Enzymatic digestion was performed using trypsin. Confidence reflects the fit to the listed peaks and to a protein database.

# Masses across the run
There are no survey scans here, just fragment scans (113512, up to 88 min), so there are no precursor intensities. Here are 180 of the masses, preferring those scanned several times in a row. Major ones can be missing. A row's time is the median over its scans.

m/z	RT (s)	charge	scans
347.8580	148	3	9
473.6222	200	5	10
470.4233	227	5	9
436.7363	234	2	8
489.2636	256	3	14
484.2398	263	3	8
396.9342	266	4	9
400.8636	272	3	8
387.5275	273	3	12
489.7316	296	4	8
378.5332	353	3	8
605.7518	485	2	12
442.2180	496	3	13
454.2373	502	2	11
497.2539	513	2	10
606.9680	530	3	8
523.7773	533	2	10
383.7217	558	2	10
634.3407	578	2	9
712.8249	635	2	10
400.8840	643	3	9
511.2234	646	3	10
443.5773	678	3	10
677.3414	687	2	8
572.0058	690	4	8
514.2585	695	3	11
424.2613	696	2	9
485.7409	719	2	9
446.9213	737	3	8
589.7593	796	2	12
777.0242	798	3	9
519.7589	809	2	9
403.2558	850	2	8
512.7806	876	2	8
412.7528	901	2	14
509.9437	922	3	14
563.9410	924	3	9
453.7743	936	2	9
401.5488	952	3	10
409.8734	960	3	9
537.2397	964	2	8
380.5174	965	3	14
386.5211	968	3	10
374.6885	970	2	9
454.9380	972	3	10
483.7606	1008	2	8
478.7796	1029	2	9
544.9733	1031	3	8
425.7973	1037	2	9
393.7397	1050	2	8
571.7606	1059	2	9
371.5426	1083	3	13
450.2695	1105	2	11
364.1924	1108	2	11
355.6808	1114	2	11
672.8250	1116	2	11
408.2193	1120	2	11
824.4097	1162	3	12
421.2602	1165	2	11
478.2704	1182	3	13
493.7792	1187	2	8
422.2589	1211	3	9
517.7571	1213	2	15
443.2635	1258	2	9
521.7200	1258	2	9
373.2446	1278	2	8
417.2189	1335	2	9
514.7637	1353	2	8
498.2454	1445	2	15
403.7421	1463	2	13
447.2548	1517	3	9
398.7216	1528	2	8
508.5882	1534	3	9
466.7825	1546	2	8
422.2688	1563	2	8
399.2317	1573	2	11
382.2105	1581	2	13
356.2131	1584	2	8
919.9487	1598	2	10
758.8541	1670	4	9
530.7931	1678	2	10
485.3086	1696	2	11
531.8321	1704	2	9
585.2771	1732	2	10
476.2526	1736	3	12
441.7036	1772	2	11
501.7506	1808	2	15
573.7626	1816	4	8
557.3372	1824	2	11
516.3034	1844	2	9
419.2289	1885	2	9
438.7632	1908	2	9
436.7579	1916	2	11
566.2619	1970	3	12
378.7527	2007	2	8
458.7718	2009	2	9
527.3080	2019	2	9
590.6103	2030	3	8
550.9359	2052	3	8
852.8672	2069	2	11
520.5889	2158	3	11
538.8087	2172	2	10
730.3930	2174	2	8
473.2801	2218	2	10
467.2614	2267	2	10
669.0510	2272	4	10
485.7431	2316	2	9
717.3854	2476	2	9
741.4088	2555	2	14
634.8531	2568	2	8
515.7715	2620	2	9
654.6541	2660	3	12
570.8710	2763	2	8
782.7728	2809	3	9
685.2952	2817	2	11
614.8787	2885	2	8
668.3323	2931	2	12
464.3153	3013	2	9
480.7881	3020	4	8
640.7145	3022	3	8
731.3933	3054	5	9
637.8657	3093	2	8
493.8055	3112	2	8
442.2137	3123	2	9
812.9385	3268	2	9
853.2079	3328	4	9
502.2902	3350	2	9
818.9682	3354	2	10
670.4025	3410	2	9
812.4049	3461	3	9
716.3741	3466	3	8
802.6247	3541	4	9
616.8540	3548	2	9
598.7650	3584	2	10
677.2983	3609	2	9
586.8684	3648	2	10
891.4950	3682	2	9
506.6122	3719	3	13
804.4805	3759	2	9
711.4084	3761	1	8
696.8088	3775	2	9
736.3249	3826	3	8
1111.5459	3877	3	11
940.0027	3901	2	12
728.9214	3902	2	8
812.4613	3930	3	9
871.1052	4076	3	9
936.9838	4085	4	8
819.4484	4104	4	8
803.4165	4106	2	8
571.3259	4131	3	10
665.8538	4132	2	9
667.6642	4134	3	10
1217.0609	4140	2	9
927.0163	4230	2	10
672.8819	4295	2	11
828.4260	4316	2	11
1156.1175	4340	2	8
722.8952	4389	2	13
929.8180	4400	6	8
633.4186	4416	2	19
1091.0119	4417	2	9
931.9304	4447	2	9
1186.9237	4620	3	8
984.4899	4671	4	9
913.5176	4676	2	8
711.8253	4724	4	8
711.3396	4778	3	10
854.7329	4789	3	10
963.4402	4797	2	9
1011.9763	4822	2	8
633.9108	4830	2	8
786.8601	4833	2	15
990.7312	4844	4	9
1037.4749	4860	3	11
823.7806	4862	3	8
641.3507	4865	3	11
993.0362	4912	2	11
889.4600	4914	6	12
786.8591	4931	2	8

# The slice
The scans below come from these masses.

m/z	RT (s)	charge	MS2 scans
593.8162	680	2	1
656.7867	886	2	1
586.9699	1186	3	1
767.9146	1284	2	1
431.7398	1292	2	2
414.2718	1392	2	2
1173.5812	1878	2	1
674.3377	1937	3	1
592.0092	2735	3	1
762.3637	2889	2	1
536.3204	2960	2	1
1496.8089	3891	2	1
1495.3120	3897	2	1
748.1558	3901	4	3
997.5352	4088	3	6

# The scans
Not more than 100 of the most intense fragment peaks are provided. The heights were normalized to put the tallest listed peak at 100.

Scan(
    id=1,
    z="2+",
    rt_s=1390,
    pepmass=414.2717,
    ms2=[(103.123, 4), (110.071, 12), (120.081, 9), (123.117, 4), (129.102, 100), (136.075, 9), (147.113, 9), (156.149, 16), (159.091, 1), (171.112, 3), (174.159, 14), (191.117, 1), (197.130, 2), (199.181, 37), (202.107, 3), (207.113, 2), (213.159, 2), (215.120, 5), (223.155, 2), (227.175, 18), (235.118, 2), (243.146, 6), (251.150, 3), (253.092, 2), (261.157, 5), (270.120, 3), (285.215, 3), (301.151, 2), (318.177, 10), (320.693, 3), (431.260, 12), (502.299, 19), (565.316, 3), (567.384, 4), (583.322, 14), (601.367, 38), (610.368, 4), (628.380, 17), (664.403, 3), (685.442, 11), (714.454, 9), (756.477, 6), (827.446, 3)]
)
Peptide candidates:
- LLVALGNK, probability 99%
Fragment ions:
- y_1-H2O, 129.102
- y_6, 601.367
- a_2, 199.181
- y_5, 502.299
- b_2, 227.175
- y_4, 431.260
- y_3, 318.177
- y_1, 147.113
- y_7, 714.454
- y_2-H2O, 243.146
- y_2, 261.157
- b_6, 567.384
- b_7-NH3, 664.403
- y_3-NH3, 301.151

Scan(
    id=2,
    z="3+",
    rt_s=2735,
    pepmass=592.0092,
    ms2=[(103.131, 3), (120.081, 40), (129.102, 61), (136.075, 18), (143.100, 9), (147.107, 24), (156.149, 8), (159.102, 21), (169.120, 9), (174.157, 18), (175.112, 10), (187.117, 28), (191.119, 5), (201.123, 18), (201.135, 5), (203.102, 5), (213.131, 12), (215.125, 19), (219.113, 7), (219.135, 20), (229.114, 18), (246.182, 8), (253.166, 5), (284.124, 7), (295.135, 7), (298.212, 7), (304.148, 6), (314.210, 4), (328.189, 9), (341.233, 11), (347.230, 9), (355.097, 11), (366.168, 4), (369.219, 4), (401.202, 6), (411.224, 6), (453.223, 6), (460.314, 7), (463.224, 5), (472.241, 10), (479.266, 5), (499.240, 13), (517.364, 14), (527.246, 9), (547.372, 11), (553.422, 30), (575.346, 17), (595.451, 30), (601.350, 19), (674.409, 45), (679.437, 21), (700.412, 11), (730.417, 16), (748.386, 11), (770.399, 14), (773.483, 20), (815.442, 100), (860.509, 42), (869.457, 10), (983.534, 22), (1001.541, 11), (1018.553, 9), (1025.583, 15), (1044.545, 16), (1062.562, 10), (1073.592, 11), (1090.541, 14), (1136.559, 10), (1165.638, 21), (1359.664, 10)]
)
Peptide candidates:
- FRVPTVDVSVVDLTVK, probability 99%
Fragment ions:
- b_7, 815.442
- y_1-H2O, 129.102
- y_6, 674.409
- y_8, 860.509
- immonium F, 120.081
- b_9-H2O, 983.534
- y_7, 773.483
- b_5, 601.350
- y_5, 575.346
- b_9, 1001.541
- b_6, 700.412
- internal-VDL, 328.189
- y_3, 347.230
- y_2, 246.182
- y_4, 460.314
- internal-VDVS, 401.202
- internal-LTV, 314.210

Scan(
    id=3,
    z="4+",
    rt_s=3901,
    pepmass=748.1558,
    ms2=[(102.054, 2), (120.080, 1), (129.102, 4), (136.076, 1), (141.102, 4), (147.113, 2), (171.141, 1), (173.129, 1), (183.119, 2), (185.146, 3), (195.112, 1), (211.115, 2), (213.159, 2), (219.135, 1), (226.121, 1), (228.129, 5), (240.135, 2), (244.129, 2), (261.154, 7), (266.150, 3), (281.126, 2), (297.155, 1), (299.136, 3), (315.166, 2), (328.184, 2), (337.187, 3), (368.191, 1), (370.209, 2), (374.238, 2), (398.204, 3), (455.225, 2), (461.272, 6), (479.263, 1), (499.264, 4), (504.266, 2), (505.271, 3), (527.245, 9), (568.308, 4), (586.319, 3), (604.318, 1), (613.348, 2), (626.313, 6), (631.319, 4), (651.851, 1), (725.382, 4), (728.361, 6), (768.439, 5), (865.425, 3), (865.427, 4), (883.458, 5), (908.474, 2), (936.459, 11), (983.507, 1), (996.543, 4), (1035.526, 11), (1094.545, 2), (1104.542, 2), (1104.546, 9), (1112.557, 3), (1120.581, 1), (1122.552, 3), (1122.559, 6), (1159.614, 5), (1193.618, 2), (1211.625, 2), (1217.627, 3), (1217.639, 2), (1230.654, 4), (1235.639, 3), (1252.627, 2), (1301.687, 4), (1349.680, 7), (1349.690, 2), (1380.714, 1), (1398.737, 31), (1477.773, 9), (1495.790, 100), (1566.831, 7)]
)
Peptide candidates:
- LNSASIPSNVEVVIAPPAAYLDHAVSLNK, probability 99%
Fragment ions:
- y_14, 1495.790
- y_13, 1398.737
- b_15-NH3, 1477.773
- internal-PSNVE, 527.245
- y_2, 261.154
- y_15, 1566.831
- internal-PSNVEV, 626.313
- y_4, 461.272
- y_7, 768.439
- y_8, 883.458
- y_10, 1159.614
- y_9, 996.543
- y_1-H2O, 129.102
- y_14(3+), 499.264
- y_12, 1301.687
- b_6-H2O, 568.308
- y_11, 1230.654
- b_6, 586.319
- internal-PSNV, 398.204
- b_11, 1112.557
- internal-APPA, 337.187
- internal-APP, 266.150
- internal-PSN, 299.136
- y_1, 147.113
- internal-VI, 213.159
- b_5-H2O, 455.225
- b_3, 315.166
- internal-VEV, 328.184
- internal-PAA, 240.135
- y_3, 374.238
- y_2-NH3, 244.129
- b_12-H2O, 1193.618
- b_11-H2O, 1094.545
- internal-PSN-H2O, 281.126
- b_12, 1211.625
- immonium E, 102.054
- b_3-H2O, 297.155
- y_13-H2O, 1380.714
- b_10, 983.507
- internal-PP, 195.112
- b_4-H2O, 368.191
- immonium Y, 136.076

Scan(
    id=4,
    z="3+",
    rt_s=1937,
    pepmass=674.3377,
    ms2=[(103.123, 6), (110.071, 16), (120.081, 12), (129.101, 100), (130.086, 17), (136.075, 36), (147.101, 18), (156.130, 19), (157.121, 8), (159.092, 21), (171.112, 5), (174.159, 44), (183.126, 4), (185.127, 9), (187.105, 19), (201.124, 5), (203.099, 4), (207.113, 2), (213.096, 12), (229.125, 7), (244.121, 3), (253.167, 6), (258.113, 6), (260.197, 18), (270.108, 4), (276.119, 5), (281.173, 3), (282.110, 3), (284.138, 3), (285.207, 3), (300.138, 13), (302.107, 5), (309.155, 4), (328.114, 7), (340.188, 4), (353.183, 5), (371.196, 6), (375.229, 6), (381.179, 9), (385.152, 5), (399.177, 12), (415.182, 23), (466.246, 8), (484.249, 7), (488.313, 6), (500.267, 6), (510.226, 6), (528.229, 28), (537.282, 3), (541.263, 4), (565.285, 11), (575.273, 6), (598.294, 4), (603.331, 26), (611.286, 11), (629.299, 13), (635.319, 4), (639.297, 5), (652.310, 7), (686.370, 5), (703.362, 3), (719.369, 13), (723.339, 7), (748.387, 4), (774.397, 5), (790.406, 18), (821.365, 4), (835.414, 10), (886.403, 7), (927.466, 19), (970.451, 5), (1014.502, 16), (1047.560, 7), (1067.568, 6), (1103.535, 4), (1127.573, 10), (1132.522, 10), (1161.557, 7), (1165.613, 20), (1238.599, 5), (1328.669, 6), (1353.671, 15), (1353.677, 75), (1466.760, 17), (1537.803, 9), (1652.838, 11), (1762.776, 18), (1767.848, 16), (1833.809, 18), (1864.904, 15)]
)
Peptide candidates:
- VGPDDALPEISHAGDVATTR, probability 99%
Fragment ions:
- a_2, 129.101
- y_13, 1353.677
- internal-DDAL, 415.182
- y_9, 927.466
- y_8, 790.406
- y_14, 1466.760
- y_10, 1014.502
- y_17, 1767.848
- immonium H, 110.071
- y_18, 1864.904
- y_7, 719.369
- y_16, 1652.838
- y_11, 1127.573
- y_15, 1537.803
- internal-PDD, 328.114
- y_12-H2O, 1238.599
- internal-GPD, 270.108
- internal-LPE, 340.188
- internal-PEISHA, 635.319

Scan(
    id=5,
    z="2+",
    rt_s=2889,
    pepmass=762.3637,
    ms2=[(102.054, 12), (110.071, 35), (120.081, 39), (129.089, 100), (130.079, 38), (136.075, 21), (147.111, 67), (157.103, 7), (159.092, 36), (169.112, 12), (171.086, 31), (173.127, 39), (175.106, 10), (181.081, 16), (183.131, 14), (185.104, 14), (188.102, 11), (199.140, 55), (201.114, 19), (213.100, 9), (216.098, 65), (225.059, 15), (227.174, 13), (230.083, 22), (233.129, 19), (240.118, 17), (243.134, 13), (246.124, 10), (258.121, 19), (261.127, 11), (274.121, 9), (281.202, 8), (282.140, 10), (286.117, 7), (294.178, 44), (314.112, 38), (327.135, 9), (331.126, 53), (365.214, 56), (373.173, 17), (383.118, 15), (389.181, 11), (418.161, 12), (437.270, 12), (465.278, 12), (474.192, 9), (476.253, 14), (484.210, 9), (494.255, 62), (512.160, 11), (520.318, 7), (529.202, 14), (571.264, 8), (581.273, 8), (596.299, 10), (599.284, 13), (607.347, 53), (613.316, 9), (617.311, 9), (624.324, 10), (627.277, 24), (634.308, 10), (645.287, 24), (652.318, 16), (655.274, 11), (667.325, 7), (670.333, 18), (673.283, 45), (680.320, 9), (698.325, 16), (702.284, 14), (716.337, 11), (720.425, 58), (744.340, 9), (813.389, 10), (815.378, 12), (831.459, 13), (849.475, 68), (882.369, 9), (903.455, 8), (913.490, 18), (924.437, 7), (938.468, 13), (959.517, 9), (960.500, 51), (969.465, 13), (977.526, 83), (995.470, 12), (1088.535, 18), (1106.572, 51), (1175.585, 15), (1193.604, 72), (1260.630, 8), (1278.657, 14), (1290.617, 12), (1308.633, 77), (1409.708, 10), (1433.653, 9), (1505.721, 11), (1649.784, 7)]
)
Peptide candidates:
- TNDSEQELLEAFK, probability 99%
Fragment ions:
- y_8, 977.526
- y_11, 1308.633
- y_10, 1193.604
- y_7, 849.475
- y_1, 147.111
- b_2, 216.098
- y_4, 494.255
- y_6, 720.425
- y_3, 365.214
- y_5, 607.347
- b_3, 331.126
- y_8-NH3, 960.500
- y_9, 1106.572
- y_2, 294.178
- immonium F, 120.081
- y_10-H2O, 1175.585
- y_4-H2O, 476.253
- internal-EL, 243.134
- internal-LL, 227.174
- y_7-H2O, 831.459
- b_4, 418.161
- immonium E, 102.054
- y_11-H2O, 1290.617
- a_2, 188.102
- y_8-H2O, 959.517

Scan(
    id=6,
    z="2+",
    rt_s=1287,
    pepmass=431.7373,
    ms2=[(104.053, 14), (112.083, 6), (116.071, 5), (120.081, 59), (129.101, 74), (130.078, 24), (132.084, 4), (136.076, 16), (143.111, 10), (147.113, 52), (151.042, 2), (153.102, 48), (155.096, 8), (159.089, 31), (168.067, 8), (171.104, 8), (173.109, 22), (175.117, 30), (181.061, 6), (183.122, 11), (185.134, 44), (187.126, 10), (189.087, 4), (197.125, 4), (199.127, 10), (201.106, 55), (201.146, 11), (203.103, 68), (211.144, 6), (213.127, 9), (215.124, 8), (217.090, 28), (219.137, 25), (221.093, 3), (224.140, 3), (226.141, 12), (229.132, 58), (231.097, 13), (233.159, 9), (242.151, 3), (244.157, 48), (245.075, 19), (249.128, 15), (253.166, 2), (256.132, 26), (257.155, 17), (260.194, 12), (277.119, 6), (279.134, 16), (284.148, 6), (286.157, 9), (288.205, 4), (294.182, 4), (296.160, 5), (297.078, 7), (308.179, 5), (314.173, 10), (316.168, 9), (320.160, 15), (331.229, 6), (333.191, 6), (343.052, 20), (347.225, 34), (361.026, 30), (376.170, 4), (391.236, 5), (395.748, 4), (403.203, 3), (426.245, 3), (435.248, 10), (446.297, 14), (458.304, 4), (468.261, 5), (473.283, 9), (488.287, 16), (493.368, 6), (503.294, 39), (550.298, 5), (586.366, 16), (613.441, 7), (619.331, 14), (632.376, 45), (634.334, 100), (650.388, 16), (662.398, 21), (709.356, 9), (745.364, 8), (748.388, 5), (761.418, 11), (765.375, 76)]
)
Peptide candidates:
- TEWVSIK, probability 90%
Fragment ions:
- y_1-H2O, 129.101
- a_2, 203.103
- y_1, 147.113
- y_5, 632.376
- y_3, 347.225
- immonium W, 159.089
- y_4, 446.297
- b_2, 231.097
- y_2, 260.194
- y_6, 761.418
- y_5-NH3(2+), 308.179

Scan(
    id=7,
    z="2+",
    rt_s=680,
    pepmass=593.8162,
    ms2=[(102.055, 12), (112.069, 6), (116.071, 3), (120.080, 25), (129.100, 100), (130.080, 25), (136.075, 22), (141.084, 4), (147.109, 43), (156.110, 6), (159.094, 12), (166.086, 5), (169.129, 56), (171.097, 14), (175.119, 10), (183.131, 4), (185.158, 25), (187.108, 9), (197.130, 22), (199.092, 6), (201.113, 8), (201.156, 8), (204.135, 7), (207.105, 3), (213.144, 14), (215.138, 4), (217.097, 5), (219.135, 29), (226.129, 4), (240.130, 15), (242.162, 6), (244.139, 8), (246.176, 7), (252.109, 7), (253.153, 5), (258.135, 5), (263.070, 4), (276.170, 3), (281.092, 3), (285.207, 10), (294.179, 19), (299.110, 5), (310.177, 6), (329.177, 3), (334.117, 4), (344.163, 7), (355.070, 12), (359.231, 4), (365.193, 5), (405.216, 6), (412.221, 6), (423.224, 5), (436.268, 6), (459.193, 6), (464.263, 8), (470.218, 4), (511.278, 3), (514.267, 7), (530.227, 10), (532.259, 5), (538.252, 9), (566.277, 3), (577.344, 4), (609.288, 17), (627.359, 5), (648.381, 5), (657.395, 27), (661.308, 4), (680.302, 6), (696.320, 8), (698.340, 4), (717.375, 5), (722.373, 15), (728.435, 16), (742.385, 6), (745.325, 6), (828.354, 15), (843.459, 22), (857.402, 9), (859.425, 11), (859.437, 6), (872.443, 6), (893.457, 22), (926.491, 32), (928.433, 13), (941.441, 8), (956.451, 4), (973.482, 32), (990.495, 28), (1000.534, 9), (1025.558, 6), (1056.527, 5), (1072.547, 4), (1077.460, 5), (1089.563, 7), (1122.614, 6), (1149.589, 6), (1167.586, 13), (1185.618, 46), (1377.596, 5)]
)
Peptide candidates:
- PVM[+15.9949]DAPSNLVK, probability 90%
Fragment ions:
- y_9-CH4SO, 926.491
- y_9, 990.495
- y_6, 657.395
- y_8, 843.459
- b_2, 197.130
- y_7, 728.435
- b_8, 828.354
- b_5, 530.227
- b_9, 941.441
- b_3, 344.163
- y_10, 1089.563
- b_4, 459.193
- y_10-CH4SO, 1025.558
- y_10-NH3, 1072.547

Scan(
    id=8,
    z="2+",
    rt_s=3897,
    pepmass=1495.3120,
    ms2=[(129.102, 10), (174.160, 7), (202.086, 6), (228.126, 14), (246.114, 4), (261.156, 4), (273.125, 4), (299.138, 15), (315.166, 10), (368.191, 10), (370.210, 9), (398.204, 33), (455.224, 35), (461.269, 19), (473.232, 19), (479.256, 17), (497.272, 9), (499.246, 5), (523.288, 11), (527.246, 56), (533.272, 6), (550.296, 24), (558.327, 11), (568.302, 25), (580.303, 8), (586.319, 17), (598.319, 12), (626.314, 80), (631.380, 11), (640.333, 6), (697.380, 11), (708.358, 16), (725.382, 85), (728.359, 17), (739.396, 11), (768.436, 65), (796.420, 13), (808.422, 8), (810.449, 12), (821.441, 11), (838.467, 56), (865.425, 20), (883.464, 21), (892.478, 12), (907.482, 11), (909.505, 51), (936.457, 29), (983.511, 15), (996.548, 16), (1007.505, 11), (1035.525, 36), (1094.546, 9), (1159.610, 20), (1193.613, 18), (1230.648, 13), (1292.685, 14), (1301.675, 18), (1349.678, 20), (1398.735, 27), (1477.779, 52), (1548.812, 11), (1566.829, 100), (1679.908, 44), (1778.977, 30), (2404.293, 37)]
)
The same neutral mass as scan 3, in a different charge state and at about the same time. Shared peaks include that scan's y_7, y_8, y_9, y_10, y_11, y_12, y_13 and y_15.
Peptide candidates:
- LNSASIPSNVEVVIAPPAAYLDHAVSLNK, probability 90%
Fragment ions:
- y_15, 1566.829
- internal-PSNVEV, 626.314
- y_7, 768.436
- internal-PSNVE, 527.246
- b_15-NH3, 1477.779
- y_16, 1679.908
- y_23, 2404.293
- b_5-H2O, 455.224
- internal-PSNV, 398.204
- y_17, 1778.977
- y_13, 1398.735
- b_6-H2O, 568.302
- y_8, 883.464
- y_10, 1159.610
- b_5, 473.232
- y_4, 461.269
- y_12, 1301.675
- b_12-H2O, 1193.613
- b_6, 586.319
- y_9, 996.548
- b_10, 983.511
- b_13-H2O, 1292.685
- y_11, 1230.648
- y_14-H2O(2+), 739.396
- a_6, 558.327
- y_15-H2O, 1548.812
- y_6, 631.380
- y_1-H2O, 129.102
- b_4-H2O, 368.191
- b_3, 315.166
- b_11-H2O, 1094.546
- y_2, 261.156

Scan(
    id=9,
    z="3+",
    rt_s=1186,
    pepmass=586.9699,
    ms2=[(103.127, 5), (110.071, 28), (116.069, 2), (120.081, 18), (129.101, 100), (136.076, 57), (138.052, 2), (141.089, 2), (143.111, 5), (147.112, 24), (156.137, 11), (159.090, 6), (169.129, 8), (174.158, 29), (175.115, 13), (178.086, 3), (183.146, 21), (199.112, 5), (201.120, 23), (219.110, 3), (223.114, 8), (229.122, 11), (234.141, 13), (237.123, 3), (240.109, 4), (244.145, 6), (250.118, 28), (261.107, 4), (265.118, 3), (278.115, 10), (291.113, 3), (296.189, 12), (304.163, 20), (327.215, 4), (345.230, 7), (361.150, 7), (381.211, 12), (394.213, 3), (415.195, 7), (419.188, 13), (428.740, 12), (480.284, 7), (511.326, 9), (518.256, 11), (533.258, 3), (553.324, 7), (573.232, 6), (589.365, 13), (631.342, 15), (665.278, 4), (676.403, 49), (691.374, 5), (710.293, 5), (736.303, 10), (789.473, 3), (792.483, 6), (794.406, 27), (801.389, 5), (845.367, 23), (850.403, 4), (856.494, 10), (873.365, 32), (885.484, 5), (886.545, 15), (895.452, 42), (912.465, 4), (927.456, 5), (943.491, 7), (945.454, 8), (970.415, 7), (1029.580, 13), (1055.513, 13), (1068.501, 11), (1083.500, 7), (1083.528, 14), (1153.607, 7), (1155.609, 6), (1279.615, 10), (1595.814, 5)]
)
Peptide candidates:
- YSAHNYHPLPVVFSK, probability 99%
Fragment ions:
- y_1-H2O, 129.101
- immonium Y, 136.076
- y_6, 676.403
- b_7, 873.365
- immonium H, 110.071
- y_1, 147.112
- a_7, 845.367
- immonium F, 120.081
- y_8, 886.545
- y_2, 234.141
- y_3, 381.211
- b_11, 1279.615
- b_5-H2O(2+), 278.115
- b_6, 736.303
- b_8, 970.415
- b_9, 1083.500
- y_4, 480.284
- b_5, 573.232
- y_14, 1595.814
- y_7, 789.473
- b_9-H2O(2+), 533.258

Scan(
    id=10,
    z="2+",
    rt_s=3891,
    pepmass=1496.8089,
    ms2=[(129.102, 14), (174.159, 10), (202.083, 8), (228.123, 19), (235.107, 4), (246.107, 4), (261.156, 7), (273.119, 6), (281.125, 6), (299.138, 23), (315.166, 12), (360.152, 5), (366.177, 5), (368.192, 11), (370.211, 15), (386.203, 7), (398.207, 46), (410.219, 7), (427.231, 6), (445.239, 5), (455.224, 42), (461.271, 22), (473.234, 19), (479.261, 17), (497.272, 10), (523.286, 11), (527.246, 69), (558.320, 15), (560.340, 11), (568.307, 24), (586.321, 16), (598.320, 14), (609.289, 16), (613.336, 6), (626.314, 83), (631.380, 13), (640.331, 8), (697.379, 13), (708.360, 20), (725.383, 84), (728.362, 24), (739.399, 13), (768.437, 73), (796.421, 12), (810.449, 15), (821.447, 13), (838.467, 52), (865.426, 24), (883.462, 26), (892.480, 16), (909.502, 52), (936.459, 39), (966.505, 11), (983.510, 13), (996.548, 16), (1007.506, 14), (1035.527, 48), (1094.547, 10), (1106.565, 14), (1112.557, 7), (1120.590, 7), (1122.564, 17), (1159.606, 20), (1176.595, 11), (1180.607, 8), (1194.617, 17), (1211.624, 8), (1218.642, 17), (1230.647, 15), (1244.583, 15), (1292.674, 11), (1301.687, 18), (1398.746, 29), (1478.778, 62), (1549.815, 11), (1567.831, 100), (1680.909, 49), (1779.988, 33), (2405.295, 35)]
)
Peptide candidates:
- LNSASIPSNVEVVIAPPAAYLDHAVSLNK selected as M+3, probability 99%
Fragment ions:
- internal-PSNVEV, 626.314
- y_7, 768.437
- internal-PSNVE, 527.246
- y_14-NH3, 1478.778
- b_5-H2O, 455.224
- y_13, 1398.746
- y_8, 883.462
- b_6-H2O, 568.307
- internal-PSN, 299.138
- y_4, 461.271
- y_10, 1159.606
- b_5, 473.234
- y_12, 1301.687
- b_6, 586.321
- y_9, 996.548
- a_6, 558.320
- y_11, 1230.647
- y_1-H2O, 129.102
- b_10, 983.510
- y_6, 631.380
- y_14-H2O(2+), 739.399
- b_3, 315.166
- b_13-H2O, 1292.674
- y_15-NH3, 1549.815
- y_5, 560.340
- b_4-H2O, 368.192
- b_11-H2O, 1094.547
- b_12, 1211.624
- b_4, 386.203
- y_2, 261.156
- b_11, 1112.557
- internal-PSN-H2O, 281.125
- internal-PPAAYL, 613.336
- internal-NSA, 273.119
- internal-NSAS, 360.152
- a_5, 445.239
- internal-LDH, 366.177
- internal-SAS, 246.107

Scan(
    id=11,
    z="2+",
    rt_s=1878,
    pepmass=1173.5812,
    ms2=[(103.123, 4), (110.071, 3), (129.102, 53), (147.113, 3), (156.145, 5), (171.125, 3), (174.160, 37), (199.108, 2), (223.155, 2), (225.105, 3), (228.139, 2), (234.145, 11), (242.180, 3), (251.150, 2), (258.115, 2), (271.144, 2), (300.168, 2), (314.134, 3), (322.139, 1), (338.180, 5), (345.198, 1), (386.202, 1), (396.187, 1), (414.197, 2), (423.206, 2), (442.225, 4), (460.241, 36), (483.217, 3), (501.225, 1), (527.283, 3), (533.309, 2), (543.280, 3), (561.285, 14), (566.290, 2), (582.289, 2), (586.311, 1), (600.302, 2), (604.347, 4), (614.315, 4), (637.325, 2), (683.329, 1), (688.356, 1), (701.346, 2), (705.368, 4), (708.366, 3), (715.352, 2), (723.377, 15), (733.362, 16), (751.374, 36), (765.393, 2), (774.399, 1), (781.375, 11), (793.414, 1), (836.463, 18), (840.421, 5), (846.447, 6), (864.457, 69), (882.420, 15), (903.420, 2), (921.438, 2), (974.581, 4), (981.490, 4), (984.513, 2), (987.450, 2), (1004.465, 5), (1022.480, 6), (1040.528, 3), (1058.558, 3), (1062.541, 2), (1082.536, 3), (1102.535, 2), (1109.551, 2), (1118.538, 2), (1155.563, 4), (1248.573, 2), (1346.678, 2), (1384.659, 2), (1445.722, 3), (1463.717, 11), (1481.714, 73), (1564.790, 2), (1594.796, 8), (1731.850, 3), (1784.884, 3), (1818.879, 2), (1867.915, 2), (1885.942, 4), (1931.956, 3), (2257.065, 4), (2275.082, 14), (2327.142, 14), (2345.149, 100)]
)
Peptide candidates:
- GVAADLSHIPTNSTVTGYTPESK selected as M+1, probability 99%
Fragment ions:
- p, 2345.149
- y_14, 1481.714
- b_9, 864.457
- a_2, 129.102
- y_4, 460.241
- b_8, 751.374
- a_9, 836.463
- b_8-H2O, 733.362
- b_15-H2O(2+), 723.377
- y_8, 882.420
- y_5, 561.285
- y_2, 234.145
- y_7, 781.375
- y_15, 1594.796
- b_9-H2O, 846.447
- internal-LSH, 338.180
- b_7, 614.315
- y_9, 981.490
- b_19, 1885.942
- y_4-H2O, 442.225
- y_18, 1931.956
- y_5-H2O, 543.280
- b_18, 1784.884
- b_6, 527.283
- y_10, 1082.536
- internal-PES, 314.134
- y_16, 1731.850
- immonium H, 110.071
- y_1, 147.113
- internal-HI, 251.150
- b_5, 414.197
- internal-HI-CO, 223.155
- b_16, 1564.790
- y_17, 1818.879
- b_19-H2O, 1867.915
- b_14-H2O, 1346.678
- internal-PT, 199.108
- y_13, 1384.659
- internal-PTNSTV, 600.302
- b_5-H2O, 396.187
- internal-TGY, 322.139
- a_5, 386.202

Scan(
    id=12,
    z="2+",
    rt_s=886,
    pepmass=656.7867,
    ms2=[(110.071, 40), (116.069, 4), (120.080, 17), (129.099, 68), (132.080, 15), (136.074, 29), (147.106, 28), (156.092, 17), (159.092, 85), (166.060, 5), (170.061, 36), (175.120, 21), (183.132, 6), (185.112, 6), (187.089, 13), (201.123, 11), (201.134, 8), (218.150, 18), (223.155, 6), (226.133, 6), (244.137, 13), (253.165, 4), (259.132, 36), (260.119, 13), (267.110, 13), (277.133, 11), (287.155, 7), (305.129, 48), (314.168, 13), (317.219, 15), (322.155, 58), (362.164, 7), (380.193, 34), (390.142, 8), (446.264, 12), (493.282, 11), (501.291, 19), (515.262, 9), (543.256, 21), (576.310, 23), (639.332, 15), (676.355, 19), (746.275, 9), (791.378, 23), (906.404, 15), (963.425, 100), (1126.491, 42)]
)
Peptide candidates:
- WYGDDTEEVAK, probability 99%
Fragment ions:
- y_9, 963.425
- immonium W, 159.092
- a_2, 322.155
- y_10, 1126.491
- immonium Y, 136.074
- y_7, 791.378
- y_6, 676.355
- y_2, 218.150
- y_8, 906.404
- y_3, 317.219
- y_4, 446.264
- y_2-NH3, 201.123

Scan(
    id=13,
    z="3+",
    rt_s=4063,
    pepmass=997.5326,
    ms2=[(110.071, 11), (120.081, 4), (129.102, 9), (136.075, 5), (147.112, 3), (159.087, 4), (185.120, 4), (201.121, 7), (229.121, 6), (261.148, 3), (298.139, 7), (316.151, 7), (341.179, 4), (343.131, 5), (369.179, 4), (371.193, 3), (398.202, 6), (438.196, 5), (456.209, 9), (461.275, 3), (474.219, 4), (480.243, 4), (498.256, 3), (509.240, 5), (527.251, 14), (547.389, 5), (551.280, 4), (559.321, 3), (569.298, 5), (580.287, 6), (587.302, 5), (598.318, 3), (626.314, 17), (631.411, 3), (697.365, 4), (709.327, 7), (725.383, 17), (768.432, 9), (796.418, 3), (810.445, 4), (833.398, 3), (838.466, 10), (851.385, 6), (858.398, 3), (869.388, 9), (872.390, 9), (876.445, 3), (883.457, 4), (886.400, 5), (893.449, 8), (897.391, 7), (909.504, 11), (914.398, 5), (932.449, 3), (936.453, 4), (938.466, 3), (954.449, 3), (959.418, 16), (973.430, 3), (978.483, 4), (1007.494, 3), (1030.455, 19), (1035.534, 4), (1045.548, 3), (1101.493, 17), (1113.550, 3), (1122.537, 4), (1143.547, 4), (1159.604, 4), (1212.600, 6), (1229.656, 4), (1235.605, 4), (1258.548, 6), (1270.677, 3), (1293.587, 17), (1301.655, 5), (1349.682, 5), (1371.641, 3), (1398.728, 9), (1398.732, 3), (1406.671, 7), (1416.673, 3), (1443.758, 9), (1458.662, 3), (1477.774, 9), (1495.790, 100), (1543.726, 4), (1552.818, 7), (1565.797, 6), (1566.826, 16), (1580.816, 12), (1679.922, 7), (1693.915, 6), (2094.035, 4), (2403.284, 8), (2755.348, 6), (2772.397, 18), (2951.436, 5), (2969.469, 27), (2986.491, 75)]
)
Compared with scan 8, the neutral mass is about 0.97 Da heavier. The peaks in common include scan 8's y_4, y_7, y_8, y_10, y_13, y_15 and y_16.
Peptide candidates:
- LN[+0.9840]SASIPSNVEVVIAPPAAYLDHAVSLNK, probability 98%
Fragment ions:
- b_15, 1495.790
- internal-PSNVEV, 626.314
- y_15, 1566.826
- immonium H, 110.071
- y_1-H2O, 129.102
- b_15-H2O, 1477.774
- y_7, 768.432
- b_5-H2O, 456.209
- a_2, 201.121
- b_3, 316.151
- y_16, 1679.922
- b_3-H2O, 298.139
- b_2, 229.121
- b_12, 1212.600
- internal-PSNV, 398.202
- immonium Y, 136.075
- b_6-H2O, 569.298
- b_6, 587.302
- y_10, 1159.604
- y_8, 883.457
- b_5, 474.219
- b_4-H2O, 369.179
- b_11, 1113.550
- y_13, 1398.732
- y_4, 461.275
- y_1, 147.112

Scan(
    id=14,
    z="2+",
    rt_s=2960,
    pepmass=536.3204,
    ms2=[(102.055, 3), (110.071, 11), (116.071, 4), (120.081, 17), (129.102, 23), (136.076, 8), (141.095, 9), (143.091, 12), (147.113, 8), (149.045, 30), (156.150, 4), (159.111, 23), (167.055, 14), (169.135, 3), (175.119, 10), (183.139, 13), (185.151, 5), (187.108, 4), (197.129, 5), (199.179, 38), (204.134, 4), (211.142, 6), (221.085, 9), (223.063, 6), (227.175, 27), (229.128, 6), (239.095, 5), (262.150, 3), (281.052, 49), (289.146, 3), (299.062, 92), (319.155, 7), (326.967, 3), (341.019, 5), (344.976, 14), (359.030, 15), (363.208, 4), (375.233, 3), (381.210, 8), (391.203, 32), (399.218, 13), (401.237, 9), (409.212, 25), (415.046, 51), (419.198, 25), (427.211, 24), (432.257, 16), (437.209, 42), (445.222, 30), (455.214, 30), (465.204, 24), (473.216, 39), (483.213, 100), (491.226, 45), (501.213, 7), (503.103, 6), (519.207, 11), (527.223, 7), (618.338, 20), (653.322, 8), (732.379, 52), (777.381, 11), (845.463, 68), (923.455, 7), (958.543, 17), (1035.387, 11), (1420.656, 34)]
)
Peptide candidates:
- ILINWGLSR, probability 99%
Fragment ions:
- y_7, 845.463
- y_6, 732.379
- a_2, 199.179
- b_2, 227.175
- y_5, 618.338
- y_8, 958.543
- y_4, 432.257
- y_1, 175.119
- y_2, 262.150
- y_3, 375.233

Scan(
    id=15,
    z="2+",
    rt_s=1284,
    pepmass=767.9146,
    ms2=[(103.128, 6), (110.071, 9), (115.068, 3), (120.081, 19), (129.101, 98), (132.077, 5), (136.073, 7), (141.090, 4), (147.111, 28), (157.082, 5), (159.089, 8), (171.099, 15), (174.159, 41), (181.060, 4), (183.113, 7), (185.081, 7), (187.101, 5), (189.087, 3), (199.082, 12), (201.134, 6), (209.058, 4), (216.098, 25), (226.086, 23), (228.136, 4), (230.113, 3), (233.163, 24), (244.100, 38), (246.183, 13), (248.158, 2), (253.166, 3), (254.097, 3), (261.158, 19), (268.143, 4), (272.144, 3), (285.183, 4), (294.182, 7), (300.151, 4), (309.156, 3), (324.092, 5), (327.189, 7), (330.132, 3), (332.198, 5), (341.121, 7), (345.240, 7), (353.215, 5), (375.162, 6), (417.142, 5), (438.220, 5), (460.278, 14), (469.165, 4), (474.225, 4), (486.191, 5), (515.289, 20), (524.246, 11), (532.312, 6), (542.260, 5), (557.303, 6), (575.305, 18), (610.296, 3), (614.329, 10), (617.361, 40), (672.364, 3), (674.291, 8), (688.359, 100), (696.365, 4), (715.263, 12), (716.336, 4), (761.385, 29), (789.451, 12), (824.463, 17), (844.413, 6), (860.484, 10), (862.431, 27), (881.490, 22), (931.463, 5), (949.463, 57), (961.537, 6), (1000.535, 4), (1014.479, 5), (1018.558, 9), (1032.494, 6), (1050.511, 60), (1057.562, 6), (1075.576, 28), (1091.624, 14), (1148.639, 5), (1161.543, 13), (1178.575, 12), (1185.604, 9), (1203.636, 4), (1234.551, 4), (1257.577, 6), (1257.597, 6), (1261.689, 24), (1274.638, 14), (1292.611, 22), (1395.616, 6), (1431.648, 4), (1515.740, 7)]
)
Peptide candidates:
- FLAQGGTAVGTGLNTK, probability 99%
Fragment ions:
- y_1-H2O, 129.101
- y_12, 1075.576
- y_1, 147.111
- a_2, 233.163
- y_5-NH3, 515.289
- immonium F, 120.081
- b_2, 261.158
- y_8, 789.451
- y_9, 860.484
- y_11, 1018.558
- y_13-H2O, 1185.604
- y_5, 532.312
- y_12-H2O, 1057.562
- y_10, 961.537
- b_3, 332.198
- y_13, 1203.636
- y_11-H2O, 1000.535
- y_7-H2O, 672.364
- y_2, 248.158

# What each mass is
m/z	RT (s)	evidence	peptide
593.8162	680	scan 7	PVM[+15.9949]DAPSNLVK
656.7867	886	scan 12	WYGDDTEEVAK
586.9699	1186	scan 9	YSAHNYHPLPVVFSK
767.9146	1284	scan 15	FLAQGGTAVGTGLNTK
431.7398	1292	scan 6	TEWVSIK
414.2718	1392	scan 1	LLVALGNK
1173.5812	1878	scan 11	GVAADLSHIPTNSTVTGYTPESK selected as M+1
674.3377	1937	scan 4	VGPDDALPEISHAGDVATTR
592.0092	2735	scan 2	FRVPTVDVSVVDLTVK
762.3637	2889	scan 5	TNDSEQELLEAFK
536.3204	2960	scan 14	ILINWGLSR
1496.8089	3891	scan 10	LNSASIPSNVEVVIAPPAAYLDHAVSLNK selected as M+3
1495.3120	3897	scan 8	LNSASIPSNVEVVIAPPAAYLDHAVSLNK
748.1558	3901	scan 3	LNSASIPSNVEVVIAPPAAYLDHAVSLNK
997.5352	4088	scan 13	LN[+0.9840]SASIPSNVEVVIAPPAAYLDHAVSLNK